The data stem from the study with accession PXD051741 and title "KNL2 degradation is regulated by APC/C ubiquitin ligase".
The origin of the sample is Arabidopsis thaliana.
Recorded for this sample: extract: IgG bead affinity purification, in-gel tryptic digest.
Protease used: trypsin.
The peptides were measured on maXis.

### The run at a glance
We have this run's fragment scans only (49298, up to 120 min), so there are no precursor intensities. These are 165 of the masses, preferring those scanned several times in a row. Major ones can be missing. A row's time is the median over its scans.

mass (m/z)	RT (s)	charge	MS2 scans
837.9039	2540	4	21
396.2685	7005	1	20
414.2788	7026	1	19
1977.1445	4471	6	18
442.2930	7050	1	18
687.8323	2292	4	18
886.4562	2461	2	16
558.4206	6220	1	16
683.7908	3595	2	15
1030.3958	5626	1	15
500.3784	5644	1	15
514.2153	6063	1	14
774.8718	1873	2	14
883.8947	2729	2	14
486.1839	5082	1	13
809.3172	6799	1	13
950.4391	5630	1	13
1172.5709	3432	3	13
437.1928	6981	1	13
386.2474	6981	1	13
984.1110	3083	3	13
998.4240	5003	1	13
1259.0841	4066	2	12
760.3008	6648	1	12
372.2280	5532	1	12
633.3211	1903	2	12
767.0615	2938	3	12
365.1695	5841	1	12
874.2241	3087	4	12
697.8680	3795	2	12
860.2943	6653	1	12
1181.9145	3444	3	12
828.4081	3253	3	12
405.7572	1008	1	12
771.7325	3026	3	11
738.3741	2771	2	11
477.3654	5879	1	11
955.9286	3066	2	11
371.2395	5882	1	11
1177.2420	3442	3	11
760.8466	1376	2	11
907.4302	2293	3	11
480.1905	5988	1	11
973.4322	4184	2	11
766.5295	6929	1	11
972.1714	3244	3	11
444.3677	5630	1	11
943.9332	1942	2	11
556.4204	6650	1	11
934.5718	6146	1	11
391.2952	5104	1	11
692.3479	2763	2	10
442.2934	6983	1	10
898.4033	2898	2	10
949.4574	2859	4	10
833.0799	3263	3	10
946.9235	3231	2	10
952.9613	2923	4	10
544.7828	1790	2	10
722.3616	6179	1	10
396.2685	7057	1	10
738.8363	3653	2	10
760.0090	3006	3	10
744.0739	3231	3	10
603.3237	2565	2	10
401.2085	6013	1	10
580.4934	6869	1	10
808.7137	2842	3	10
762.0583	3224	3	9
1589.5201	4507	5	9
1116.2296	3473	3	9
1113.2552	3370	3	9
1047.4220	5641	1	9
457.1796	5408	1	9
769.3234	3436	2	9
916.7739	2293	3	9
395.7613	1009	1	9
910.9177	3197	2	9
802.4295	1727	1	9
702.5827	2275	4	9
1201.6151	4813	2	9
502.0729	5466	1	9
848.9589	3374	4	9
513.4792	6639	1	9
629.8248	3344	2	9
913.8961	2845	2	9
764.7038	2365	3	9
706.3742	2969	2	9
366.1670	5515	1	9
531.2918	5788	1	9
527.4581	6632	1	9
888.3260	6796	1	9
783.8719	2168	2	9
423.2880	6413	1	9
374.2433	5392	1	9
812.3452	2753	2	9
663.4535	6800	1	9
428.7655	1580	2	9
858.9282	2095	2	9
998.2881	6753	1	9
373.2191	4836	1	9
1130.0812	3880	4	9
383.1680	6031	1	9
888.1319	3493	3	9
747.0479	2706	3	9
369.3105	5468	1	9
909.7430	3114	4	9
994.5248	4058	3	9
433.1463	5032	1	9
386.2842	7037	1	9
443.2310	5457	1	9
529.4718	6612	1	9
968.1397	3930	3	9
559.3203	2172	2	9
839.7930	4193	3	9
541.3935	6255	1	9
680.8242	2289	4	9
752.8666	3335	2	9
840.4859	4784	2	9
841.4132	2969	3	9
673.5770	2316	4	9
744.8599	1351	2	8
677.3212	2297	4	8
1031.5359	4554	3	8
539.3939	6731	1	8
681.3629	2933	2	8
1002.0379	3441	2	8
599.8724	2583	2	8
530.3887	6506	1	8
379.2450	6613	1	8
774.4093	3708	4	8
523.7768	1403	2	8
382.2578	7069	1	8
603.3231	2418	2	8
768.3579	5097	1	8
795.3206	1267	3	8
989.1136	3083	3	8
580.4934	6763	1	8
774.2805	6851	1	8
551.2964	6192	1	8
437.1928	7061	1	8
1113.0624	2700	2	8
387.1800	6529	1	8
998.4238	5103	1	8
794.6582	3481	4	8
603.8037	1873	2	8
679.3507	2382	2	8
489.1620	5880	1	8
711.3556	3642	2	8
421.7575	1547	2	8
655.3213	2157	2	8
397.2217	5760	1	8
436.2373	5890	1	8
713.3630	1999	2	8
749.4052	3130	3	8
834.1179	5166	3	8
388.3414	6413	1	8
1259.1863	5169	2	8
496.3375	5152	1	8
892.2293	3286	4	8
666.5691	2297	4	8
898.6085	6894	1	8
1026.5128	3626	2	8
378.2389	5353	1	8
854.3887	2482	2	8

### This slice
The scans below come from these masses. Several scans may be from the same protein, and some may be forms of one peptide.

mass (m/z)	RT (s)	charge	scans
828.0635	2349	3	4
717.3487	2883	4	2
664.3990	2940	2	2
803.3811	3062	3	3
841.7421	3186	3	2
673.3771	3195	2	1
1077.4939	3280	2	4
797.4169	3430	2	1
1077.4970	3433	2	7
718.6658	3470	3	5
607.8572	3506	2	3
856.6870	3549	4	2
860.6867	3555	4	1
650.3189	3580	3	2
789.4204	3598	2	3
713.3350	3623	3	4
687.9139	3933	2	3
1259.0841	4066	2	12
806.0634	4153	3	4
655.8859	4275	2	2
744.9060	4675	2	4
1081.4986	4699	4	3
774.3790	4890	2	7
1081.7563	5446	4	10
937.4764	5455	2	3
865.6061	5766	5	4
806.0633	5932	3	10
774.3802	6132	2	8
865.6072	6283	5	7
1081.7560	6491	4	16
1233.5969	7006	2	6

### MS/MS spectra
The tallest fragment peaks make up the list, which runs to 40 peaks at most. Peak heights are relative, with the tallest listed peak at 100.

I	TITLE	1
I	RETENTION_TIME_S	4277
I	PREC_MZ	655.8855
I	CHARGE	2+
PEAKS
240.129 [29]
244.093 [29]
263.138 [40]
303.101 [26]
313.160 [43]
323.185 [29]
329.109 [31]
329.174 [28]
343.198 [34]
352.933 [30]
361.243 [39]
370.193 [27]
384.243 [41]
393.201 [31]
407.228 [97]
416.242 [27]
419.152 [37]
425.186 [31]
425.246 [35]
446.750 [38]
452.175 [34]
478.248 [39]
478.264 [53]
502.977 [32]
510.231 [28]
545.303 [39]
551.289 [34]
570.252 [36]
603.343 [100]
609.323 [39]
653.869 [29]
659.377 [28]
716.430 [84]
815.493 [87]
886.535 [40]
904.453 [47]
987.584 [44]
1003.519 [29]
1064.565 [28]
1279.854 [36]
Ranking:
  (pyro)-QVITAVLNQITK (99%)
Ion assignments: 343.198 internal QIT; 361.243 y3; 407.228 b4-18; 425.246 b4; 478.264 b5-18; 603.343 y5; 716.430 y6; 815.493 y7; 886.535 y8; 987.584 y9

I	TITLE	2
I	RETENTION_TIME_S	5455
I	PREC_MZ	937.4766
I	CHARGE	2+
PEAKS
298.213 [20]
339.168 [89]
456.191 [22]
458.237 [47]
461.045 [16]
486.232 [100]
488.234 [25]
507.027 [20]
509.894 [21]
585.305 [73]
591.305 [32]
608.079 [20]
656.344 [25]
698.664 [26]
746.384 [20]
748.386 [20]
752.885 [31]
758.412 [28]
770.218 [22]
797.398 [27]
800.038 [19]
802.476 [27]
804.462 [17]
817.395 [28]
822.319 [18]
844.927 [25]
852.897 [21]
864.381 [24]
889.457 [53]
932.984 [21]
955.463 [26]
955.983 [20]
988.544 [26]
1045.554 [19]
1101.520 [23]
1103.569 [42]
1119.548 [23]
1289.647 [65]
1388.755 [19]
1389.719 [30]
Ranking:
  LQ(-nh3)GGFVWDWVDQSLIK (35%)
  another sequence or form (65%)
Ion assignments: 339.168 b4; 458.237 a5; 486.232 b5; 585.305 b6; 802.476 y7; 988.544 y8; 1103.569 y9; 1289.647 y10

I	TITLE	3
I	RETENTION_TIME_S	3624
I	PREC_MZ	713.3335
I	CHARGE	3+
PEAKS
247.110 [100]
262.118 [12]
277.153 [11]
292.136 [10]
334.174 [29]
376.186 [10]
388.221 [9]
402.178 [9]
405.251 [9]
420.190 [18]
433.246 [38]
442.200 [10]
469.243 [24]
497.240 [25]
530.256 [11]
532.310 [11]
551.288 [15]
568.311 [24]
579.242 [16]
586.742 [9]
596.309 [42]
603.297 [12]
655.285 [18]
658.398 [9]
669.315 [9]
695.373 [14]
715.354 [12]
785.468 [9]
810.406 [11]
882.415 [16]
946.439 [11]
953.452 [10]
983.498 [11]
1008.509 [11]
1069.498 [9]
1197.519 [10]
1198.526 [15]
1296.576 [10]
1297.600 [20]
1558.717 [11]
Ranking:
  YGLYVVDEANIETHGMVPM (85%)
  another sequence or form (15%)
Ion assignments: 247.110 y2; 334.174 b3; 433.246 internal GLYV; 442.200 y8-18(2+); 469.243 a4; 497.240 b4; 568.311 a5; 596.309 b5; 695.373 b6; 810.406 b7; 946.439 b17(2+); 1069.498 p(2+)

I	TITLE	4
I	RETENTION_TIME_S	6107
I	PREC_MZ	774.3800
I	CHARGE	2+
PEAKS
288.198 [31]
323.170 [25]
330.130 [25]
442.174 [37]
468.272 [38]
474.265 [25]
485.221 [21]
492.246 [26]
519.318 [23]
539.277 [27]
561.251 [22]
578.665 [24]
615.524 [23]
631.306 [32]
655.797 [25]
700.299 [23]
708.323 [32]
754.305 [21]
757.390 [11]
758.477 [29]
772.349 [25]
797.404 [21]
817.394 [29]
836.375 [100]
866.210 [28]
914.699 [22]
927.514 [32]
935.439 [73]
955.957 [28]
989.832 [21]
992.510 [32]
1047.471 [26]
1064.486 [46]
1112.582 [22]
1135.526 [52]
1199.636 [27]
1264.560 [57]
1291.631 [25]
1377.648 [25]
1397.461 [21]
Ranking:
  AVLEAEVQMCGELR (99%)
Ion assignments: 288.198 y2; 330.130 internal EAE; 474.265 y4; 708.323 y6; 836.375 y7; 935.439 y8; 1047.471 y9-17; 1064.486 y9; 1135.526 y10; 1264.560 y11; 1377.648 y12

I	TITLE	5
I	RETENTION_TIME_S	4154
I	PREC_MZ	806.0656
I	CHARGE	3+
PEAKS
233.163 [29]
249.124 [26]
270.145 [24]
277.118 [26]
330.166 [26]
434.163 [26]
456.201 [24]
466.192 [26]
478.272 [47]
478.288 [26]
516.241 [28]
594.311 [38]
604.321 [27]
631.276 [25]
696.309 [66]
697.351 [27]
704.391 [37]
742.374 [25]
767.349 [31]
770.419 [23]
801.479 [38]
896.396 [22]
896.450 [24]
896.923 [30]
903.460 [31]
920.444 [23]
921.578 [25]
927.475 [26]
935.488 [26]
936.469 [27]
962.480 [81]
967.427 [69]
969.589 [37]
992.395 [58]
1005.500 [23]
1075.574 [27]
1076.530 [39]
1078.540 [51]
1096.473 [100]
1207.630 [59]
Ranking:
  AVVELHTADGTLIEAEACDVGFR (90%)
Ion assignments: 478.272 y4; 604.321 b12(2+); 696.309 y6; 767.349 y7; 896.396 y8; 936.469 b9; 967.427 y9; 1076.530 b11-18; 1096.473 y10; 1207.630 b12

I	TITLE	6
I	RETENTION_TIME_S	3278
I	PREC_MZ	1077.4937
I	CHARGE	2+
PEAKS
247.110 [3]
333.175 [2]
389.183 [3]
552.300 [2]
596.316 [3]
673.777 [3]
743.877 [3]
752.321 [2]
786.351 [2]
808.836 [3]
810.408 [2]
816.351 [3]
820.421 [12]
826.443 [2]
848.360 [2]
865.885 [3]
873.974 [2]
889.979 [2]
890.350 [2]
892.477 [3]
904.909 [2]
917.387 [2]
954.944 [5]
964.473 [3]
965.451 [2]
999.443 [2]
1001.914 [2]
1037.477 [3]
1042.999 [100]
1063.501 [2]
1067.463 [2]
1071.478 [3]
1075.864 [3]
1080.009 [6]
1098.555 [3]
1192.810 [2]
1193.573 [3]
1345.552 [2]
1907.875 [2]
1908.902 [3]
Compared with scan 3, this peptide measures about 15.99 Da heavier. Shared peaks include that scan's b5, b7 and y2.
Ranking:
  YGLYVVDEANIETHGM(ox)VPM (70%)
  another sequence or form (30%)
Ion assignments: 247.110 y2; 596.316 b5; 810.408 b7; 904.909 b16(2+); 917.387 y8; 1907.875 b17

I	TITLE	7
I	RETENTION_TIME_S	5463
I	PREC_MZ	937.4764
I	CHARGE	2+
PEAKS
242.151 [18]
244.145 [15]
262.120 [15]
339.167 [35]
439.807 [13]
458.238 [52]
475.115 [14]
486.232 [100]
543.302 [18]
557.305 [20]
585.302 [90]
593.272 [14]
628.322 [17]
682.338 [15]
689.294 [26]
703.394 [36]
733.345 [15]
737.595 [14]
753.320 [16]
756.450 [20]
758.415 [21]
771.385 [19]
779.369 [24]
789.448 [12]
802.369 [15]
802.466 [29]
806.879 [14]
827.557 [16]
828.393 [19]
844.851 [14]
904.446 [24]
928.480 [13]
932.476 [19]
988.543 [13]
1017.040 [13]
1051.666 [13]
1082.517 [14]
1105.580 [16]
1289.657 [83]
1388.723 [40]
Ranking: unassigned

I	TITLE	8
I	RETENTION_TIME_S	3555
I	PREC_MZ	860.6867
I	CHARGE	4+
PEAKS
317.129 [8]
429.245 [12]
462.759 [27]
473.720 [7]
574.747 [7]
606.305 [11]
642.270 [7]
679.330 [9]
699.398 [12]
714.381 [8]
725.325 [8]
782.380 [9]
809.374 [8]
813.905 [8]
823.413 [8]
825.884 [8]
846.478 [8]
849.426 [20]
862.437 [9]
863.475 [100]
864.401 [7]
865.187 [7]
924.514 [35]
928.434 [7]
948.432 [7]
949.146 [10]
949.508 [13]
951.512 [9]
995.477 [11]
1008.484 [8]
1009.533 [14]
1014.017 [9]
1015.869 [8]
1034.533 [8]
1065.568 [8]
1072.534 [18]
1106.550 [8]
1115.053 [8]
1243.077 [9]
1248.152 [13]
Ranking:
  HSDNELLHWM(ox)VALDGKPLASGEVPLDVAPQGK (60%)
  another sequence or form (40%)
Ion assignments: 429.245 y4; 462.759 y9(2+); 473.720 b8(2+); 714.381 y7; 725.325 b12(2+); 809.374 b7; 924.514 y9; 928.434 b8-18; 1072.534 b19(2+)

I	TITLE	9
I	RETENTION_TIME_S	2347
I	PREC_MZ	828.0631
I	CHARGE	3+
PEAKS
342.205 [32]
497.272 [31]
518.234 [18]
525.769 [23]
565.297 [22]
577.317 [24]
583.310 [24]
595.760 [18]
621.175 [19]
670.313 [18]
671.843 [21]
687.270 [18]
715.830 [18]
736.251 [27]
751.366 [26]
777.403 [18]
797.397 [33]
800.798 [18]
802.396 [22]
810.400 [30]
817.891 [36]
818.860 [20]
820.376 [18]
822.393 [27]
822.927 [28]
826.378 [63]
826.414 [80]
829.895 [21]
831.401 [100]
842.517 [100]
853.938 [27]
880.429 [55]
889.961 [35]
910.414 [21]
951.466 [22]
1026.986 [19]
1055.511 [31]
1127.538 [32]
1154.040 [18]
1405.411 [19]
Ranking:
  IDGSGQM(ox)AITVDVEVASDTPHPAR (90%)
Ion assignments: 525.769 y10(2+); 577.317 y5; 687.270 b7-18; 797.397 y15(2+); 822.393 p-17(3+); 853.938 y16(2+); 880.429 y8; 951.466 y9; 1055.511 y20(2+); 1127.538 y22(2+)

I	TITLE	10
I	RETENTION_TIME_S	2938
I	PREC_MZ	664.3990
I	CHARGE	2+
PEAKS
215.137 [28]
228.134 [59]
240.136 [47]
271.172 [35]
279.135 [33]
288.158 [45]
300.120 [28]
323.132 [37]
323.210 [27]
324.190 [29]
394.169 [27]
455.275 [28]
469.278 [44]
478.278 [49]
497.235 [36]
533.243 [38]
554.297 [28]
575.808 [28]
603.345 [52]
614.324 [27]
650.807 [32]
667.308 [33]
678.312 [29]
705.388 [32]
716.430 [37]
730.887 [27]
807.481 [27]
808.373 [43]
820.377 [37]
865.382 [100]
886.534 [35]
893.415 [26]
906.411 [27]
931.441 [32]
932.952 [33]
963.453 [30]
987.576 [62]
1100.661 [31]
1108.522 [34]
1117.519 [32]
Against scan 1, this peptide measures about 17.03 Da heavier. Shared peaks include scan 1's y5, y6, y8 and y9.
Ranking:
  QVITAVLNQITK (90%)
Ion assignments: 228.134 b2; 323.210 b3-18; 324.190 b3-17; 469.278 internal LNQI; 603.345 y5; 716.430 y6; 886.534 y8; 987.576 y9; 1100.661 y10

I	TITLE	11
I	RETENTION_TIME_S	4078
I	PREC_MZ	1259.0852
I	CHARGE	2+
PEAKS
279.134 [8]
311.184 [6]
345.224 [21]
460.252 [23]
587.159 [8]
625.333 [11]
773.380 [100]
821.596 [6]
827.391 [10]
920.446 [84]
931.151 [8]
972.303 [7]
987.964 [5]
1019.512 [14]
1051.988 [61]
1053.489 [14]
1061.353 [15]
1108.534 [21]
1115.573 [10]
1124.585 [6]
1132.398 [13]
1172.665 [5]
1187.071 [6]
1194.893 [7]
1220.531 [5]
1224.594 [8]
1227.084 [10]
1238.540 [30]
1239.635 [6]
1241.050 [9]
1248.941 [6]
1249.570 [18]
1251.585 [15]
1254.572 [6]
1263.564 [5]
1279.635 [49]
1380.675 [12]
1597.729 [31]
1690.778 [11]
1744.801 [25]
Ranking:
  WDLPLSDM(ox)YTPYVFPSEN(deam)GLR (99%)
Ion assignments: 345.224 y3; 460.252 y4; 625.333 b5; 773.380 y7; 827.391 b7; 920.446 y8; 1019.512 y9; 1051.988 y18(2+); 1108.534 y19(2+); 1220.531 b10-18; 1227.084 p-64(2+); 1238.540 b10; 1279.635 y11; 1380.675 y12; 1597.729 b13; 1690.778 y14; 1744.801 b14

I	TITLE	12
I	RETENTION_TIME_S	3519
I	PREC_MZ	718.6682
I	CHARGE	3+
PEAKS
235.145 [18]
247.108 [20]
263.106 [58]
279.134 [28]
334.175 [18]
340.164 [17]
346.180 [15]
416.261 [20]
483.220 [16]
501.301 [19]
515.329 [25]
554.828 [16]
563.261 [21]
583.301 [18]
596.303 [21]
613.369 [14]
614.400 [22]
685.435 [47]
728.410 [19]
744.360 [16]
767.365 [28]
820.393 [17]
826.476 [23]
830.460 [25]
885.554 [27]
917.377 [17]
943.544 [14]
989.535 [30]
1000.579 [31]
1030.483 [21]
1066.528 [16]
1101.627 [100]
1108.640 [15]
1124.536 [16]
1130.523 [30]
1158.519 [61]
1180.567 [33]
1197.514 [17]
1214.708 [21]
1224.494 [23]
Ranking:
  YGLYVVDEANIETHGMVPM(ox) (40%)
  YGLYVVDEANIETHGM(ox)VPM (25%)
  another sequence or form (35%)
Ion assignments for the first candidate: 263.106 y2; 334.175 b3; 596.303 b5; 917.377 y8; 1030.483 y9; 1124.536 b10

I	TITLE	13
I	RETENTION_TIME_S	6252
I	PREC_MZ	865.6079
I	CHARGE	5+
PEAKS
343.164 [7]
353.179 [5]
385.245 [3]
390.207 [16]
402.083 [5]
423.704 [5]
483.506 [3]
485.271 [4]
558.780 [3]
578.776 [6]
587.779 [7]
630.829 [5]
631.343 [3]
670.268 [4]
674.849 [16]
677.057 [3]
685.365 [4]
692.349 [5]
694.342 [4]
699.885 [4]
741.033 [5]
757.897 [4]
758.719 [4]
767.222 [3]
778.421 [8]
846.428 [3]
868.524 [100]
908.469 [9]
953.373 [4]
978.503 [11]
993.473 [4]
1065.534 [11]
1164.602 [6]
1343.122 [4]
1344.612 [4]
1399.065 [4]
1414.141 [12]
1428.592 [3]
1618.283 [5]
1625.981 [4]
Ranking:
  HLLHAEEGTWLNIDGFHMGIGGDDSWSPSVSAEFQLSAGR (60%)
  another sequence or form (40%)
Ion assignments: 343.164 internal NID; 390.207 y4; 578.776 b10-18(2+); 587.779 b10(2+); 631.343 y6; 674.849 y13(2+); 692.349 b12-18(2+); 757.897 b13(2+); 778.421 y7; 978.503 y9; 1065.534 y10; 1164.602 y11; 1343.122 b25-18(2+)

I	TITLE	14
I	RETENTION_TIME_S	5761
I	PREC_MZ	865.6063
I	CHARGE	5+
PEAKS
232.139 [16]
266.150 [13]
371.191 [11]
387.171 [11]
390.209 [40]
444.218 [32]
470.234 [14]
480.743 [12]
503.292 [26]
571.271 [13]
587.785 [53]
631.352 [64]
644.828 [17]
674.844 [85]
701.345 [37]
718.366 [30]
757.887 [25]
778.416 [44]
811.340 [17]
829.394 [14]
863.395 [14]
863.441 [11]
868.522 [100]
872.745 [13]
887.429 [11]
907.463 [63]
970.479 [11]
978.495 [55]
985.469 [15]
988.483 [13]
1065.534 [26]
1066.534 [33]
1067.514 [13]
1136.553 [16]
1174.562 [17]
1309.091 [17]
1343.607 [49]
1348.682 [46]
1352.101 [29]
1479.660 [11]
Ranking:
  HLLHAEEGTWLNIDGFHMGIGGDDSWSPSVSAEFQLSAGR (90%)
Ion assignments: 232.139 y2; 371.191 internal SPSV; 390.209 y4; 444.218 b8(2+); 480.743 y9-18(2+); 503.292 y5; 571.271 internal PSVSAE; 587.785 b10(2+); 631.352 y6; 674.844 y13(2+); 701.345 b12(2+); 718.366 y14(2+); 757.887 b13(2+); 778.416 y7; 872.745 b24(3+); 887.429 b8; 907.463 y8; 970.479 b9-18; 978.495 y9; 988.483 b9; 1065.534 y10; 1066.534 y10 isotope; 1136.553 b20(2+); 1174.562 b10; 1343.607 b25-17(2+); 1348.682 y13; 1352.101 b25(2+); 1479.660 b27-18(2+)

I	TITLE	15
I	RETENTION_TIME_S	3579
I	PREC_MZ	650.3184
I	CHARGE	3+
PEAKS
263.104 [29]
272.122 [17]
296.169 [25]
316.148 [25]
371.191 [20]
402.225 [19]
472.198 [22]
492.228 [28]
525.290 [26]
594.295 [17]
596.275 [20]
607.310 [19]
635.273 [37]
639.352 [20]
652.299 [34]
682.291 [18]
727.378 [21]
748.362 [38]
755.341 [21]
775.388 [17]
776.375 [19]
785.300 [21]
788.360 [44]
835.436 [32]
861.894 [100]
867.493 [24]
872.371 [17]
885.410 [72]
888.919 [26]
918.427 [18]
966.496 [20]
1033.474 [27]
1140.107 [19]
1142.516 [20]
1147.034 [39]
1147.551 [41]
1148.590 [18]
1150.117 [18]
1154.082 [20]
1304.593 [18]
Ranking:
  IIFDGVNSAFHLWCNGR (90%)
Ion assignments: 272.122 internal DGV; 635.273 y5; 748.362 y6; 788.360 y14(2+); 861.894 y15(2+); 885.410 y7; 918.427 y16(2+); 1304.593 y11

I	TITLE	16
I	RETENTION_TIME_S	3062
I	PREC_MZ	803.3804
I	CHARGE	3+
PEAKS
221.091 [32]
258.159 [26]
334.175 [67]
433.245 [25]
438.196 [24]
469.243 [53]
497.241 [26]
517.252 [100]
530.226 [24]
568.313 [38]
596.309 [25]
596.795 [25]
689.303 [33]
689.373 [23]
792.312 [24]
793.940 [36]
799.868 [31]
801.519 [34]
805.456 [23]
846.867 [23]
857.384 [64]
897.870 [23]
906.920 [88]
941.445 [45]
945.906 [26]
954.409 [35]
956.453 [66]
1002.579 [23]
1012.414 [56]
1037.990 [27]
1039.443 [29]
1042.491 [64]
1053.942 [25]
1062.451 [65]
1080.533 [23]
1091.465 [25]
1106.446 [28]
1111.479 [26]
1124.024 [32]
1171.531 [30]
Against scan 3, this peptide measures about 270.14 Da heavier. Recurring here: that scan's b3, b4 and b5. Moved by the same mass: scan 3's y2 to 517.252 (y4 here).
Ranking:
  YGLYVVDEANIETHGMVPMNR (99%)
Ion assignments: 221.091 b2; 334.175 b3; 433.245 internal GLYV; 469.243 a4; 497.241 b4; 517.252 y4; 568.313 a5; 596.309 b5; 799.868 y14(2+); 857.384 y15(2+); 906.920 y16(2+); 941.445 y8; 956.453 y17(2+); 1037.990 y18(2+); 1042.491 y9; 1171.531 y10

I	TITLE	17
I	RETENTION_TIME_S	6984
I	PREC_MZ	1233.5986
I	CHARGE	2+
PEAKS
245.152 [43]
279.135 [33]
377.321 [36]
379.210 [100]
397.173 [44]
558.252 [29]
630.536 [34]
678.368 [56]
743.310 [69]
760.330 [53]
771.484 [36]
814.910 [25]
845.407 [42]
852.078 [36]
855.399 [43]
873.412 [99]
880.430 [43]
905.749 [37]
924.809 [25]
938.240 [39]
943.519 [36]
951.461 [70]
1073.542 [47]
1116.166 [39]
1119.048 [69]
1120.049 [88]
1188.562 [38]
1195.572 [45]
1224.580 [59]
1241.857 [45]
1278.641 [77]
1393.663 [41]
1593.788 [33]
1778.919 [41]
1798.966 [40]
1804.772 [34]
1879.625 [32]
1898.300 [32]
Ranking:
  IDGSGQMAITVDVEVASDTPHPAR (90%)
Ion assignments: 558.252 b6; 678.368 y6; 743.310 b8-17; 760.330 b8; 855.399 b9-18; 873.412 b9; 880.430 y8; 951.461 y9; 1073.542 b11; 1188.562 b12; 1224.580 p-18(2+); 1278.641 y12; 1393.663 y13; 1593.788 y15

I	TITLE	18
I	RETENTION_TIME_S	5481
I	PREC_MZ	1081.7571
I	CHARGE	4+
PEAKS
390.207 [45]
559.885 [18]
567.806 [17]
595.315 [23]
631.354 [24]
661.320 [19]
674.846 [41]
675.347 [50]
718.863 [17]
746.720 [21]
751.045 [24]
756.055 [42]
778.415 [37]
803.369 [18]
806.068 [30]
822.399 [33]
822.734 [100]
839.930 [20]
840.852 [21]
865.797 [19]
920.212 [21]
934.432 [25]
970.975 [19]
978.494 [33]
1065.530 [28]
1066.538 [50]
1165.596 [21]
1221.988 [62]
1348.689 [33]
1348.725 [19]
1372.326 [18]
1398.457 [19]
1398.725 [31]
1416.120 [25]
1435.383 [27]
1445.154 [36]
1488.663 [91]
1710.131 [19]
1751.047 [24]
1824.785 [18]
The same neutral mass as scan 14, in a different charge state, but 5 min earlier. Recurring here: scan 14's y4, y6, y7, y9, y10, y13 and y13(2+).
Ranking:
  HLLHAEEGTWLNIDGFHMGIGGDDSWSPSVSAEFQLSAGR (60%)
  another sequence or form (40%)
Ion assignments: 390.207 y4; 631.354 y6; 674.846 y13(2+); 675.347 y13(2+) isotope; 778.415 y7; 978.494 y9; 1065.530 y10; 1348.689 y13; 1445.154 b26(2+); 1488.663 b27(2+)

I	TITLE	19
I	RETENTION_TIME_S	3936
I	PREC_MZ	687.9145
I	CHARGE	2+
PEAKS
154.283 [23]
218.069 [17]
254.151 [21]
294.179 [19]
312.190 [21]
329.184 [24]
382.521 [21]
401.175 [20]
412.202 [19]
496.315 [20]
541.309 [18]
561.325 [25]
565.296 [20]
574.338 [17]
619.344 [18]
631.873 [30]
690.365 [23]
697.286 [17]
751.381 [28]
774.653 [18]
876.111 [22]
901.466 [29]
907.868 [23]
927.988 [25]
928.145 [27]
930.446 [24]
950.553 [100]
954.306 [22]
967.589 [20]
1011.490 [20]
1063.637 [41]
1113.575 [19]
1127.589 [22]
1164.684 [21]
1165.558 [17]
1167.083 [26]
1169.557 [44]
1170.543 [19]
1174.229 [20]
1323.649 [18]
Ranking:
  LPTLYLLDSIVK (90%)
Ion assignments: 294.179 b3-18; 312.190 b3; 561.325 y5; 574.338 y10-17(2+); 950.553 y8; 1063.637 y9; 1164.684 y10

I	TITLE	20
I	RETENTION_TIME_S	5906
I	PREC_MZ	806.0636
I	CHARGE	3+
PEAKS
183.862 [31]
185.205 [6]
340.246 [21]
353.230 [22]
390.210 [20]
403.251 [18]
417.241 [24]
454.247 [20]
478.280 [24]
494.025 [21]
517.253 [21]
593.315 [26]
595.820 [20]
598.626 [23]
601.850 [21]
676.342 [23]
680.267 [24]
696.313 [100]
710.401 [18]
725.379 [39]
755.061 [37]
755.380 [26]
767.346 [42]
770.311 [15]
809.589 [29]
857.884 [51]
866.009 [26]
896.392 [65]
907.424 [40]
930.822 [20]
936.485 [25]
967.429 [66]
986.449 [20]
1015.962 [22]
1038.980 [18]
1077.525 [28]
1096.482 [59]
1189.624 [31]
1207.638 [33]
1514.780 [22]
The same precursor as scan 5, but 29 min later. Recurring here: that scan's b9, b12, y4, y6, y7, y8, y9 and y10.
Ranking:
  AVVELHTADGTLIEAEACDVGFR (90%)
Ion assignments: 478.280 y4; 593.315 y5; 696.313 y6; 725.379 b14(2+); 767.346 y7; 896.392 y8; 936.485 b9; 967.429 y9; 1038.980 b21-18(2+); 1096.482 y10; 1189.624 b12-18; 1207.638 b12

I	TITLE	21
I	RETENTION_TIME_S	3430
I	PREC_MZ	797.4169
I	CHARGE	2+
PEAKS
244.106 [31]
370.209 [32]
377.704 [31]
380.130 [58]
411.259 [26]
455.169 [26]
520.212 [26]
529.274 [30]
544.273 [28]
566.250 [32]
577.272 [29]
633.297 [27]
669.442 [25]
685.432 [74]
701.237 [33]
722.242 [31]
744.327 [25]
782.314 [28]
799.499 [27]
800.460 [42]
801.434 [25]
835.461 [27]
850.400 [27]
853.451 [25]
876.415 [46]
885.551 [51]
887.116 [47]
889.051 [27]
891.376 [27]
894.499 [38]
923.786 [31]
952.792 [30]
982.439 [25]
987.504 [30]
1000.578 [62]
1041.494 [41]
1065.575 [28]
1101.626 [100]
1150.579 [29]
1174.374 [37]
Ranking:
  M(ox)TMITDSLAVVLQR (50%)
  MTM(ox)ITDSLAVVLQR (40%)
Ion assignments for the first candidate: 380.130 b3; 685.432 y6; 885.551 y8; 1000.578 y9; 1101.626 y10

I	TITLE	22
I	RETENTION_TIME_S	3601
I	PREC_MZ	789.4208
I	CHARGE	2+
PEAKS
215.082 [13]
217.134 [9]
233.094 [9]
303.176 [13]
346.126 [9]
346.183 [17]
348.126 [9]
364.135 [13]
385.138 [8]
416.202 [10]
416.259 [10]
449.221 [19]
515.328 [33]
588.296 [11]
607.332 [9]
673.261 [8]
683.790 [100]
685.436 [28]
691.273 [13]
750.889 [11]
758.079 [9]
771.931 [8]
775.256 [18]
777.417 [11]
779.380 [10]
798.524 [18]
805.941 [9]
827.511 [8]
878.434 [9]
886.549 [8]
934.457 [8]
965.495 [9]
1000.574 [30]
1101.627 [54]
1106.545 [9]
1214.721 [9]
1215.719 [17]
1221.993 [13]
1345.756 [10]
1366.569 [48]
Ranking:
  MTMITDSLAVVLQR (99%)
Ion assignments: 215.082 b2-18; 233.094 b2; 303.176 y2; 346.126 b3-18; 364.135 b3; 416.259 y3; 515.328 y4; 685.436 y6; 798.524 y7; 1000.574 y9; 1101.627 y10; 1214.721 y11; 1345.756 y12

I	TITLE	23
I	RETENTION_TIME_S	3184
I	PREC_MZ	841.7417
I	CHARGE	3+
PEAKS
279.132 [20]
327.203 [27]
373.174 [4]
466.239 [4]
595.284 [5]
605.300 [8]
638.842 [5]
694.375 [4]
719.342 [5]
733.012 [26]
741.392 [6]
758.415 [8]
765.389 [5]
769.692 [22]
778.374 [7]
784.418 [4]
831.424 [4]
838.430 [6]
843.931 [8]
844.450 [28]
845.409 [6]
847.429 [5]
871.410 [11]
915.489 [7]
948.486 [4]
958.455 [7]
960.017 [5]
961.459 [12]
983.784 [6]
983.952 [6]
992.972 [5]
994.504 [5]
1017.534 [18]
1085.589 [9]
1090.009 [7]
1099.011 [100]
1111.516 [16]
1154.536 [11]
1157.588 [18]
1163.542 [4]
Ranking:
  VVQPN(deam)ATAWSEAGHISAWQQWR (60%)
  another sequence or form (40%)
Ion assignments: 327.203 b3; 733.012 y19(3+); 778.374 y13(2+); 871.410 y14(2+); 961.459 y7; 992.972 y17(2+); 1090.009 y19-18(2+); 1099.011 y19(2+); 1154.536 y20-17(2+)

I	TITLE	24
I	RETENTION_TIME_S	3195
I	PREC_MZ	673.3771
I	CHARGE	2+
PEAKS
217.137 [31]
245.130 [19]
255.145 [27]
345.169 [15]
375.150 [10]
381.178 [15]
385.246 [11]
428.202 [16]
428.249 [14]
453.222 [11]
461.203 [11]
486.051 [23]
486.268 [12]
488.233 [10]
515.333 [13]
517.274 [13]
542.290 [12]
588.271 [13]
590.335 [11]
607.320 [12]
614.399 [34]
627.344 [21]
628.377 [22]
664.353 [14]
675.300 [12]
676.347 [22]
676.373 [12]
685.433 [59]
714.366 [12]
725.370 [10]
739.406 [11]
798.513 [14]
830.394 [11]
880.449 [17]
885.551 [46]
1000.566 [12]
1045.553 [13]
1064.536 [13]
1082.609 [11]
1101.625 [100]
Against scan 22, this peptide measures about 232.09 Da lighter. Recurring here: scan 22's y4, y6, y7, y9 and y10.
Ranking:
  MITDSLAVVLQR (99%)
Ion assignments: 217.137 a2; 245.130 b2; 461.203 b4; 515.333 y4; 614.399 y5; 685.433 y6; 798.513 y7; 885.551 y8; 1000.566 y9; 1101.625 y10

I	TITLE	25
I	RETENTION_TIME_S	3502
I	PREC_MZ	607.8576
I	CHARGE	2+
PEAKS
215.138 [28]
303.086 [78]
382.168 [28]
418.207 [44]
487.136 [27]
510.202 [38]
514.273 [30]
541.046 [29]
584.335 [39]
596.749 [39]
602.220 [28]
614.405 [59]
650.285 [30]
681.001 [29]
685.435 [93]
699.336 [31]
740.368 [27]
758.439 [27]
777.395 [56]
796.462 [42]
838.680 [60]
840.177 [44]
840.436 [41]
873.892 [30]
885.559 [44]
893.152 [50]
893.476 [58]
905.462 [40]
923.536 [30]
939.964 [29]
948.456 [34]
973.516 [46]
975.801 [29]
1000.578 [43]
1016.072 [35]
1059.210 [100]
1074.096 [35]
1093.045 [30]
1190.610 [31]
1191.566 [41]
Against scan 24, this peptide measures about 131.04 Da lighter. Recurring here: that scan's y5, y6, y8 and y9.
Ranking:
  ITDSLAVVLQR (80%)
  another sequence or form (20%)
Ion assignments: 215.138 b2; 614.405 y5; 685.435 y6; 885.559 y8; 1000.578 y9

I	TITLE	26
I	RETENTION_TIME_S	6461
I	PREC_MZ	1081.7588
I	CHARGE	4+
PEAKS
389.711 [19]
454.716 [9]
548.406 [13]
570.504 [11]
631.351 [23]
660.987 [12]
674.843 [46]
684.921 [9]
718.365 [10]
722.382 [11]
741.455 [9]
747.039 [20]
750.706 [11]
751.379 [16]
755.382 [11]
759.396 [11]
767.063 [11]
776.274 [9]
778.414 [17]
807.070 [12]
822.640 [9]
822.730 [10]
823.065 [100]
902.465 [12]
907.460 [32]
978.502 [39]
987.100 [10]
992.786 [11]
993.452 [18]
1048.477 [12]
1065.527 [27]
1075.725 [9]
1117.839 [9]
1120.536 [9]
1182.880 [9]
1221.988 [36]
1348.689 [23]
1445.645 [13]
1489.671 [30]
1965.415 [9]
Same neutral mass as scan 14, in a different charge state, but 12 min later. The peaks in common include scan 14's y6, y7, y8, y9, y10, y13, y13(2+) and y14(2+).
Ranking:
  HLLHAEEGTWLNIDGFHMGIGGDDSWSPSVSAEFQLSAGR (60%)
  another sequence or form (40%)
Ion assignments: 389.711 y7(2+); 631.351 y6; 674.843 y13(2+); 718.365 y14(2+); 778.414 y7; 907.460 y8; 978.502 y9; 992.786 b27(3+); 1065.527 y10; 1182.880 b33(3+); 1348.689 y13

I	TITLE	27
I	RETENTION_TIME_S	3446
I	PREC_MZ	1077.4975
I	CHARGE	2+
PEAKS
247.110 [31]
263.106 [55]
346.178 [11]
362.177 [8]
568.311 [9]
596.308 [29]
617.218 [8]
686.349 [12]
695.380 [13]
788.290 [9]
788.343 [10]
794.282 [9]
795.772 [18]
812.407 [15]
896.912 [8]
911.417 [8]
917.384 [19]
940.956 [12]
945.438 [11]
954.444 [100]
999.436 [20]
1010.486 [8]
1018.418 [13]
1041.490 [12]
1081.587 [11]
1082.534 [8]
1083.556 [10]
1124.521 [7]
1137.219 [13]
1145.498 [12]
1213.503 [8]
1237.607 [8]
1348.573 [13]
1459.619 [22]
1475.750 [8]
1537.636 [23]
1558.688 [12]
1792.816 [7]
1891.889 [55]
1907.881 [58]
Against scan 3, this peptide measures about 16.00 Da heavier. The peaks in common include that scan's b5 and b6. Moved by the same mass: that scan's y2 to 263.106.
Ranking:
  YGLYVVDEANIETHGMVPM(ox) (70%)
  YGLYVVDEANIETHGMVP(ox)M (10%)
  YGLYVVDEANIETHGM(ox)VPM (5%)
Ion assignments for the first candidate: 263.106 y2; 362.177 y3; 568.311 a5; 596.308 b5; 695.380 b6; 788.343 y7; 896.912 b16(2+); 917.384 y8; 1010.486 b9; 1124.521 b10; 1237.607 b11; 1459.619 y13; 1558.688 y14; 1792.816 b16; 1891.889 b17

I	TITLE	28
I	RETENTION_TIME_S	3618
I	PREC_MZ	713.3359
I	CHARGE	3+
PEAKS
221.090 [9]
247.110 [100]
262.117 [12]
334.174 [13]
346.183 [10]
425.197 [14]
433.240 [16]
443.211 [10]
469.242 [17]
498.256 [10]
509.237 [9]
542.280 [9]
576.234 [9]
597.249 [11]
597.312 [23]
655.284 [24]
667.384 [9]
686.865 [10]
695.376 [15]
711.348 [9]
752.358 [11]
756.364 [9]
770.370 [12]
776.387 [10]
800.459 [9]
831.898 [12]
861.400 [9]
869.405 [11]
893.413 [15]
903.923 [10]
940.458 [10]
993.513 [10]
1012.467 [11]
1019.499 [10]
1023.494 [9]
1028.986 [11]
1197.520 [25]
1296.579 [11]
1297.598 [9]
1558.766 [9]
The same precursor as scan 3 and at about the same time. Shared peaks include that scan's b3, b6 and y2.
Ranking:
  YGLYVVDEANIETHGMVPM (70%)
  another sequence or form (30%)
Ion assignments: 221.090 b2; 247.110 y2; 334.174 b3; 346.183 y3; 425.197 internal HGMV; 433.240 internal GLYV; 443.211 internal VVDE; 667.384 a6; 695.376 b6

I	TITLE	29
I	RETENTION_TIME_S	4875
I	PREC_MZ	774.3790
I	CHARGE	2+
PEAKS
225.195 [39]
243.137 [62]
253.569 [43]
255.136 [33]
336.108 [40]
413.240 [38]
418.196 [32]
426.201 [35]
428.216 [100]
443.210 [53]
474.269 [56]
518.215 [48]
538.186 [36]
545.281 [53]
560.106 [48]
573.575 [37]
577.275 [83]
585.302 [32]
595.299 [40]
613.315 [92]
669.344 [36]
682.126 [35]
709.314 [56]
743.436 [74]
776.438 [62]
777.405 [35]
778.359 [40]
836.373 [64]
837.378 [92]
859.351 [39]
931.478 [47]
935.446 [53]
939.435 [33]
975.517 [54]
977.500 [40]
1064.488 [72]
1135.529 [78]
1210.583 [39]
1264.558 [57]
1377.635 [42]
Same precursor as scan 4, but 21 min earlier. Shared peaks include scan 4's y4, y7, y8, y9, y10, y11 and y12.
Ranking:
  AVLEAEVQMCGELR (99%)
Ion assignments: 413.240 b4; 428.216 internal AEVQ; 443.210 internal LEAE; 474.269 y4; 577.275 y5; 595.299 b6-18; 613.315 b6; 836.373 y7; 935.446 y8; 1064.488 y9; 1135.529 y10; 1264.558 y11; 1377.635 y12

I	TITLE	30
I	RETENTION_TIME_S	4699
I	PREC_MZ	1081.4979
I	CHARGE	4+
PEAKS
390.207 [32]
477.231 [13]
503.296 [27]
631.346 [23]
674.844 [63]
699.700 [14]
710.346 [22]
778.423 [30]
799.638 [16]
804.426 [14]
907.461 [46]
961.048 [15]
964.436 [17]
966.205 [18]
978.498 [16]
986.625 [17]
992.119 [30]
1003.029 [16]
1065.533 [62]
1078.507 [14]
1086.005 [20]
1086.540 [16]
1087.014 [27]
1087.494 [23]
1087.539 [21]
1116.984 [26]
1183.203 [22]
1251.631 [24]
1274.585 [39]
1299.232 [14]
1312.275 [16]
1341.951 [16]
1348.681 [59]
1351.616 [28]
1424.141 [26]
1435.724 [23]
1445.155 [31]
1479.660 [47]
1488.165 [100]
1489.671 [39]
Ranking:
  HLLHAEEGTWLN(-nh3)IDGFHM(ox)GIGGDDSWSPSVSAEFQLSAGR (25%)
  another sequence or form (75%)
Ion assignments: 390.207 y4; 503.296 y5; 631.346 y6; 674.844 y13(2+); 778.423 y7; 907.461 y8; 978.498 y9; 1065.533 y10; 1251.631 y12; 1348.681 y13; 1351.616 b25(2+); 1435.724 y14; 1479.660 b27-17(2+); 1488.165 b27(2+)

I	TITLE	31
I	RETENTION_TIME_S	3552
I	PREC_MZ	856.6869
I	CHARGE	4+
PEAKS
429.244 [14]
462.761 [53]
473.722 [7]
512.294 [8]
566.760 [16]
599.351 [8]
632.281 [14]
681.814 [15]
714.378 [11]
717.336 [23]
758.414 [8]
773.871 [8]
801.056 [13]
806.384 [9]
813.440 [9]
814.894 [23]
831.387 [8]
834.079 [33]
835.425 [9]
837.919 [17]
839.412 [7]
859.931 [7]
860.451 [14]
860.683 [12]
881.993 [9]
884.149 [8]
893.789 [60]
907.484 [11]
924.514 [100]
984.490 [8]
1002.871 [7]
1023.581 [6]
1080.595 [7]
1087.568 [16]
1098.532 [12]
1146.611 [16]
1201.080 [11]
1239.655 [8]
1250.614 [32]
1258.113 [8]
Ranking:
  HSDNELLHWMVALDGKPLASGEVPLDVAPQGK (90%)
Ion assignments: 429.244 y4; 462.761 y9(2+); 473.722 b8(2+); 512.294 y10(2+); 566.760 b9(2+); 599.351 y6; 632.281 b10(2+); 681.814 b11(2+); 714.378 y7; 717.336 b12(2+); 773.871 b13(2+); 801.056 b22(3+); 831.387 b14(2+); 834.079 b23(3+); 881.993 y18(2+); 907.484 y9-17; 924.514 y9; 1023.581 y10; 1146.611 y23(2+); 1201.080 b22(2+); 1239.655 y24(2+); 1250.614 b23(2+)

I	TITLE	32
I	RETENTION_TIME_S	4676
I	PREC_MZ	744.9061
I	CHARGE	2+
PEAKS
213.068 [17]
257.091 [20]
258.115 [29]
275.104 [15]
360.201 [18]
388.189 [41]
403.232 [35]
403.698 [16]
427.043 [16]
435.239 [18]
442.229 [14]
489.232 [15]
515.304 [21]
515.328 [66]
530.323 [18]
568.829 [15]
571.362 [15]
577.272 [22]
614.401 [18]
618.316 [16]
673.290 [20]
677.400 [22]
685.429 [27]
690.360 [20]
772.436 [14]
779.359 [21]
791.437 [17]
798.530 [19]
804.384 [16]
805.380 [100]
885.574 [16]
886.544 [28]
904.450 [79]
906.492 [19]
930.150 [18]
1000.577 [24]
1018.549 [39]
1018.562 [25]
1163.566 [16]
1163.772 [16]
Relative to scan 22, the neutral mass is about 89.03 Da lighter. Recurring here: scan 22's y4, y6, y7 and y9. Moved by the same mass: scan 22's b3 to 275.104 (b2 here).
Ranking:
  (ac)-TMITDSLAVVLQR (99%)
Ion assignments: 257.091 b2-18; 275.104 b2; 360.201 a3; 388.189 b3; 489.232 b4; 515.328 y4; 614.401 y5; 673.290 b6-18; 685.429 y6; 798.530 y7; 804.384 b7; 1000.577 y9

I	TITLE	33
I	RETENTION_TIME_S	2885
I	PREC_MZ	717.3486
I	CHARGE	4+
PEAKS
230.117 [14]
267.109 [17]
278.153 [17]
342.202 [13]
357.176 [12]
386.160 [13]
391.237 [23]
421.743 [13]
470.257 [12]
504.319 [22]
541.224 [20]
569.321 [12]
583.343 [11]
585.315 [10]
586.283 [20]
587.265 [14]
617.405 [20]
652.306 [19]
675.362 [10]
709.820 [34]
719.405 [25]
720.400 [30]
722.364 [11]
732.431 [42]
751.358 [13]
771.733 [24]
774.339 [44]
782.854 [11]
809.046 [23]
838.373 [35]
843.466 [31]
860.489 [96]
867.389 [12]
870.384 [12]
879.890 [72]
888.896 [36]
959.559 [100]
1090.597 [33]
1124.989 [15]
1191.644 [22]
Ranking:
  HEHHPLHGQVMDEQTMVQDILLMK (99%)
Ion assignments: 267.109 b2; 278.153 y2; 342.202 internal DIL; 357.176 internal QDI; 386.160 b3-18; 391.237 y3; 421.743 y7-18(2+); 470.257 internal QDIL; 504.319 y4; 541.224 b4; 617.405 y5; 652.306 b11(2+); 709.820 b12(2+); 732.431 y6; 751.358 b6; 774.339 b13(2+); 838.373 b14(2+); 843.466 y7-17; 860.489 y7; 879.890 b15-18(2+); 888.896 b15(2+); 959.559 y8; 1090.597 y9; 1191.644 y10

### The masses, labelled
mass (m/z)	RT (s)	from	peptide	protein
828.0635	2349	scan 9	IDGSGQM(ox)AITVDVEVASDTPHPAR	lacZ
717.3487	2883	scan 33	HEHHPLHGQVMDEQTMVQDILLMK	lacZ
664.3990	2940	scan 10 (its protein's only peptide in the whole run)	QVITAVLNQITK	NRPA1 (rests on one peptide)
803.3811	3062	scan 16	YGLYVVDEANIETHGMVPMNR	lacZ
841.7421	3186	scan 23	VVQPN(deam)ATAWSEAGHISAWQQWR (uncertain)	lacZ, if the peptide is right
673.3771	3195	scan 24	MITDSLAVVLQR	lacZ
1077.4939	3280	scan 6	YGLYVVDEANIETHGM(ox)VPM (uncertain)	lacZ, if the peptide is right
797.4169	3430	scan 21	M(ox)TMITDSLAVVLQR (site uncertain)	lacZ
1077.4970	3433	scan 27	YGLYVVDEANIETHGMVPM(ox) (site uncertain)	lacZ
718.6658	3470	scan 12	YGLYVVDEANIETHGMVPM(ox) (only a guess)	lacZ, if the peptide is right
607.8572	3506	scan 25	ITDSLAVVLQR (uncertain)	lacZ, if the peptide is right
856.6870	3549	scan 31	HSDNELLHWMVALDGKPLASGEVPLDVAPQGK	lacZ
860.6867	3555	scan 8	HSDNELLHWM(ox)VALDGKPLASGEVPLDVAPQGK (uncertain)	lacZ, if the peptide is right
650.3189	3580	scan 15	IIFDGVNSAFHLWCNGR	lacZ
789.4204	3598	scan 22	MTMITDSLAVVLQR	lacZ
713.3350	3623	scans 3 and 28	YGLYVVDEANIETHGMVPM	lacZ
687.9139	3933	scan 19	LPTLYLLDSIVK	Uncharacterized protein (A0A654EZE2)
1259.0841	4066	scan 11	WDLPLSDM(ox)YTPYVFPSEN(deam)GLR	lacZ
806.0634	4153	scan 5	AVVELHTADGTLIEAEACDVGFR	lacZ
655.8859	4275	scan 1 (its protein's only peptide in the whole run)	(pyro)-QVITAVLNQITK	NRPA1 (rests on one peptide)
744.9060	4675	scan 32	(ac)-TMITDSLAVVLQR	lacZ
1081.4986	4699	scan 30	HLLHAEEGTWLN(-nh3)IDGFHM(ox)GIGGDDSWSPSVSAEFQLSAGR (only a guess)	lacZ, if the peptide is right
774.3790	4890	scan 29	AVLEAEVQMCGELR	lacZ
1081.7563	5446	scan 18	HLLHAEEGTWLNIDGFHMGIGGDDSWSPSVSAEFQLSAGR (uncertain)	lacZ, if the peptide is right
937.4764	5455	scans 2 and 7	LQ(-nh3)GGFVWDWVDQSLIK (only a guess)	lacZ, if the peptide is right
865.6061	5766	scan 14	HLLHAEEGTWLNIDGFHMGIGGDDSWSPSVSAEFQLSAGR	lacZ
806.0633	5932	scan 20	AVVELHTADGTLIEAEACDVGFR	lacZ
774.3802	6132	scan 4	AVLEAEVQMCGELR	lacZ
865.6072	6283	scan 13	HLLHAEEGTWLNIDGFHMGIGGDDSWSPSVSAEFQLSAGR (uncertain)	lacZ, if the peptide is right
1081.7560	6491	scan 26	HLLHAEEGTWLNIDGFHMGIGGDDSWSPSVSAEFQLSAGR (uncertain)	lacZ, if the peptide is right
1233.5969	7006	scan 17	IDGSGQMAITVDVEVASDTPHPAR	lacZ

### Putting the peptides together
- Scans 3, 4, 5, 9, 11, 14, 15, 16, 17, 20, 21, 22, 24, 27, 29, 31, 32 and 33: 13 peptides of Beta-galactosidase (lacZ, P00722, Escherichia coli). These scans cover residues 1-14, 142-158, 239-252, 312-334, 358-381, 406-426, 647-678, 859-882, 919-939 and 975-1014 of its 1024 residues. Scans 2, 6, 8, 12, 13, 18, 23, 25, 26, 28 and 30 may belong here too.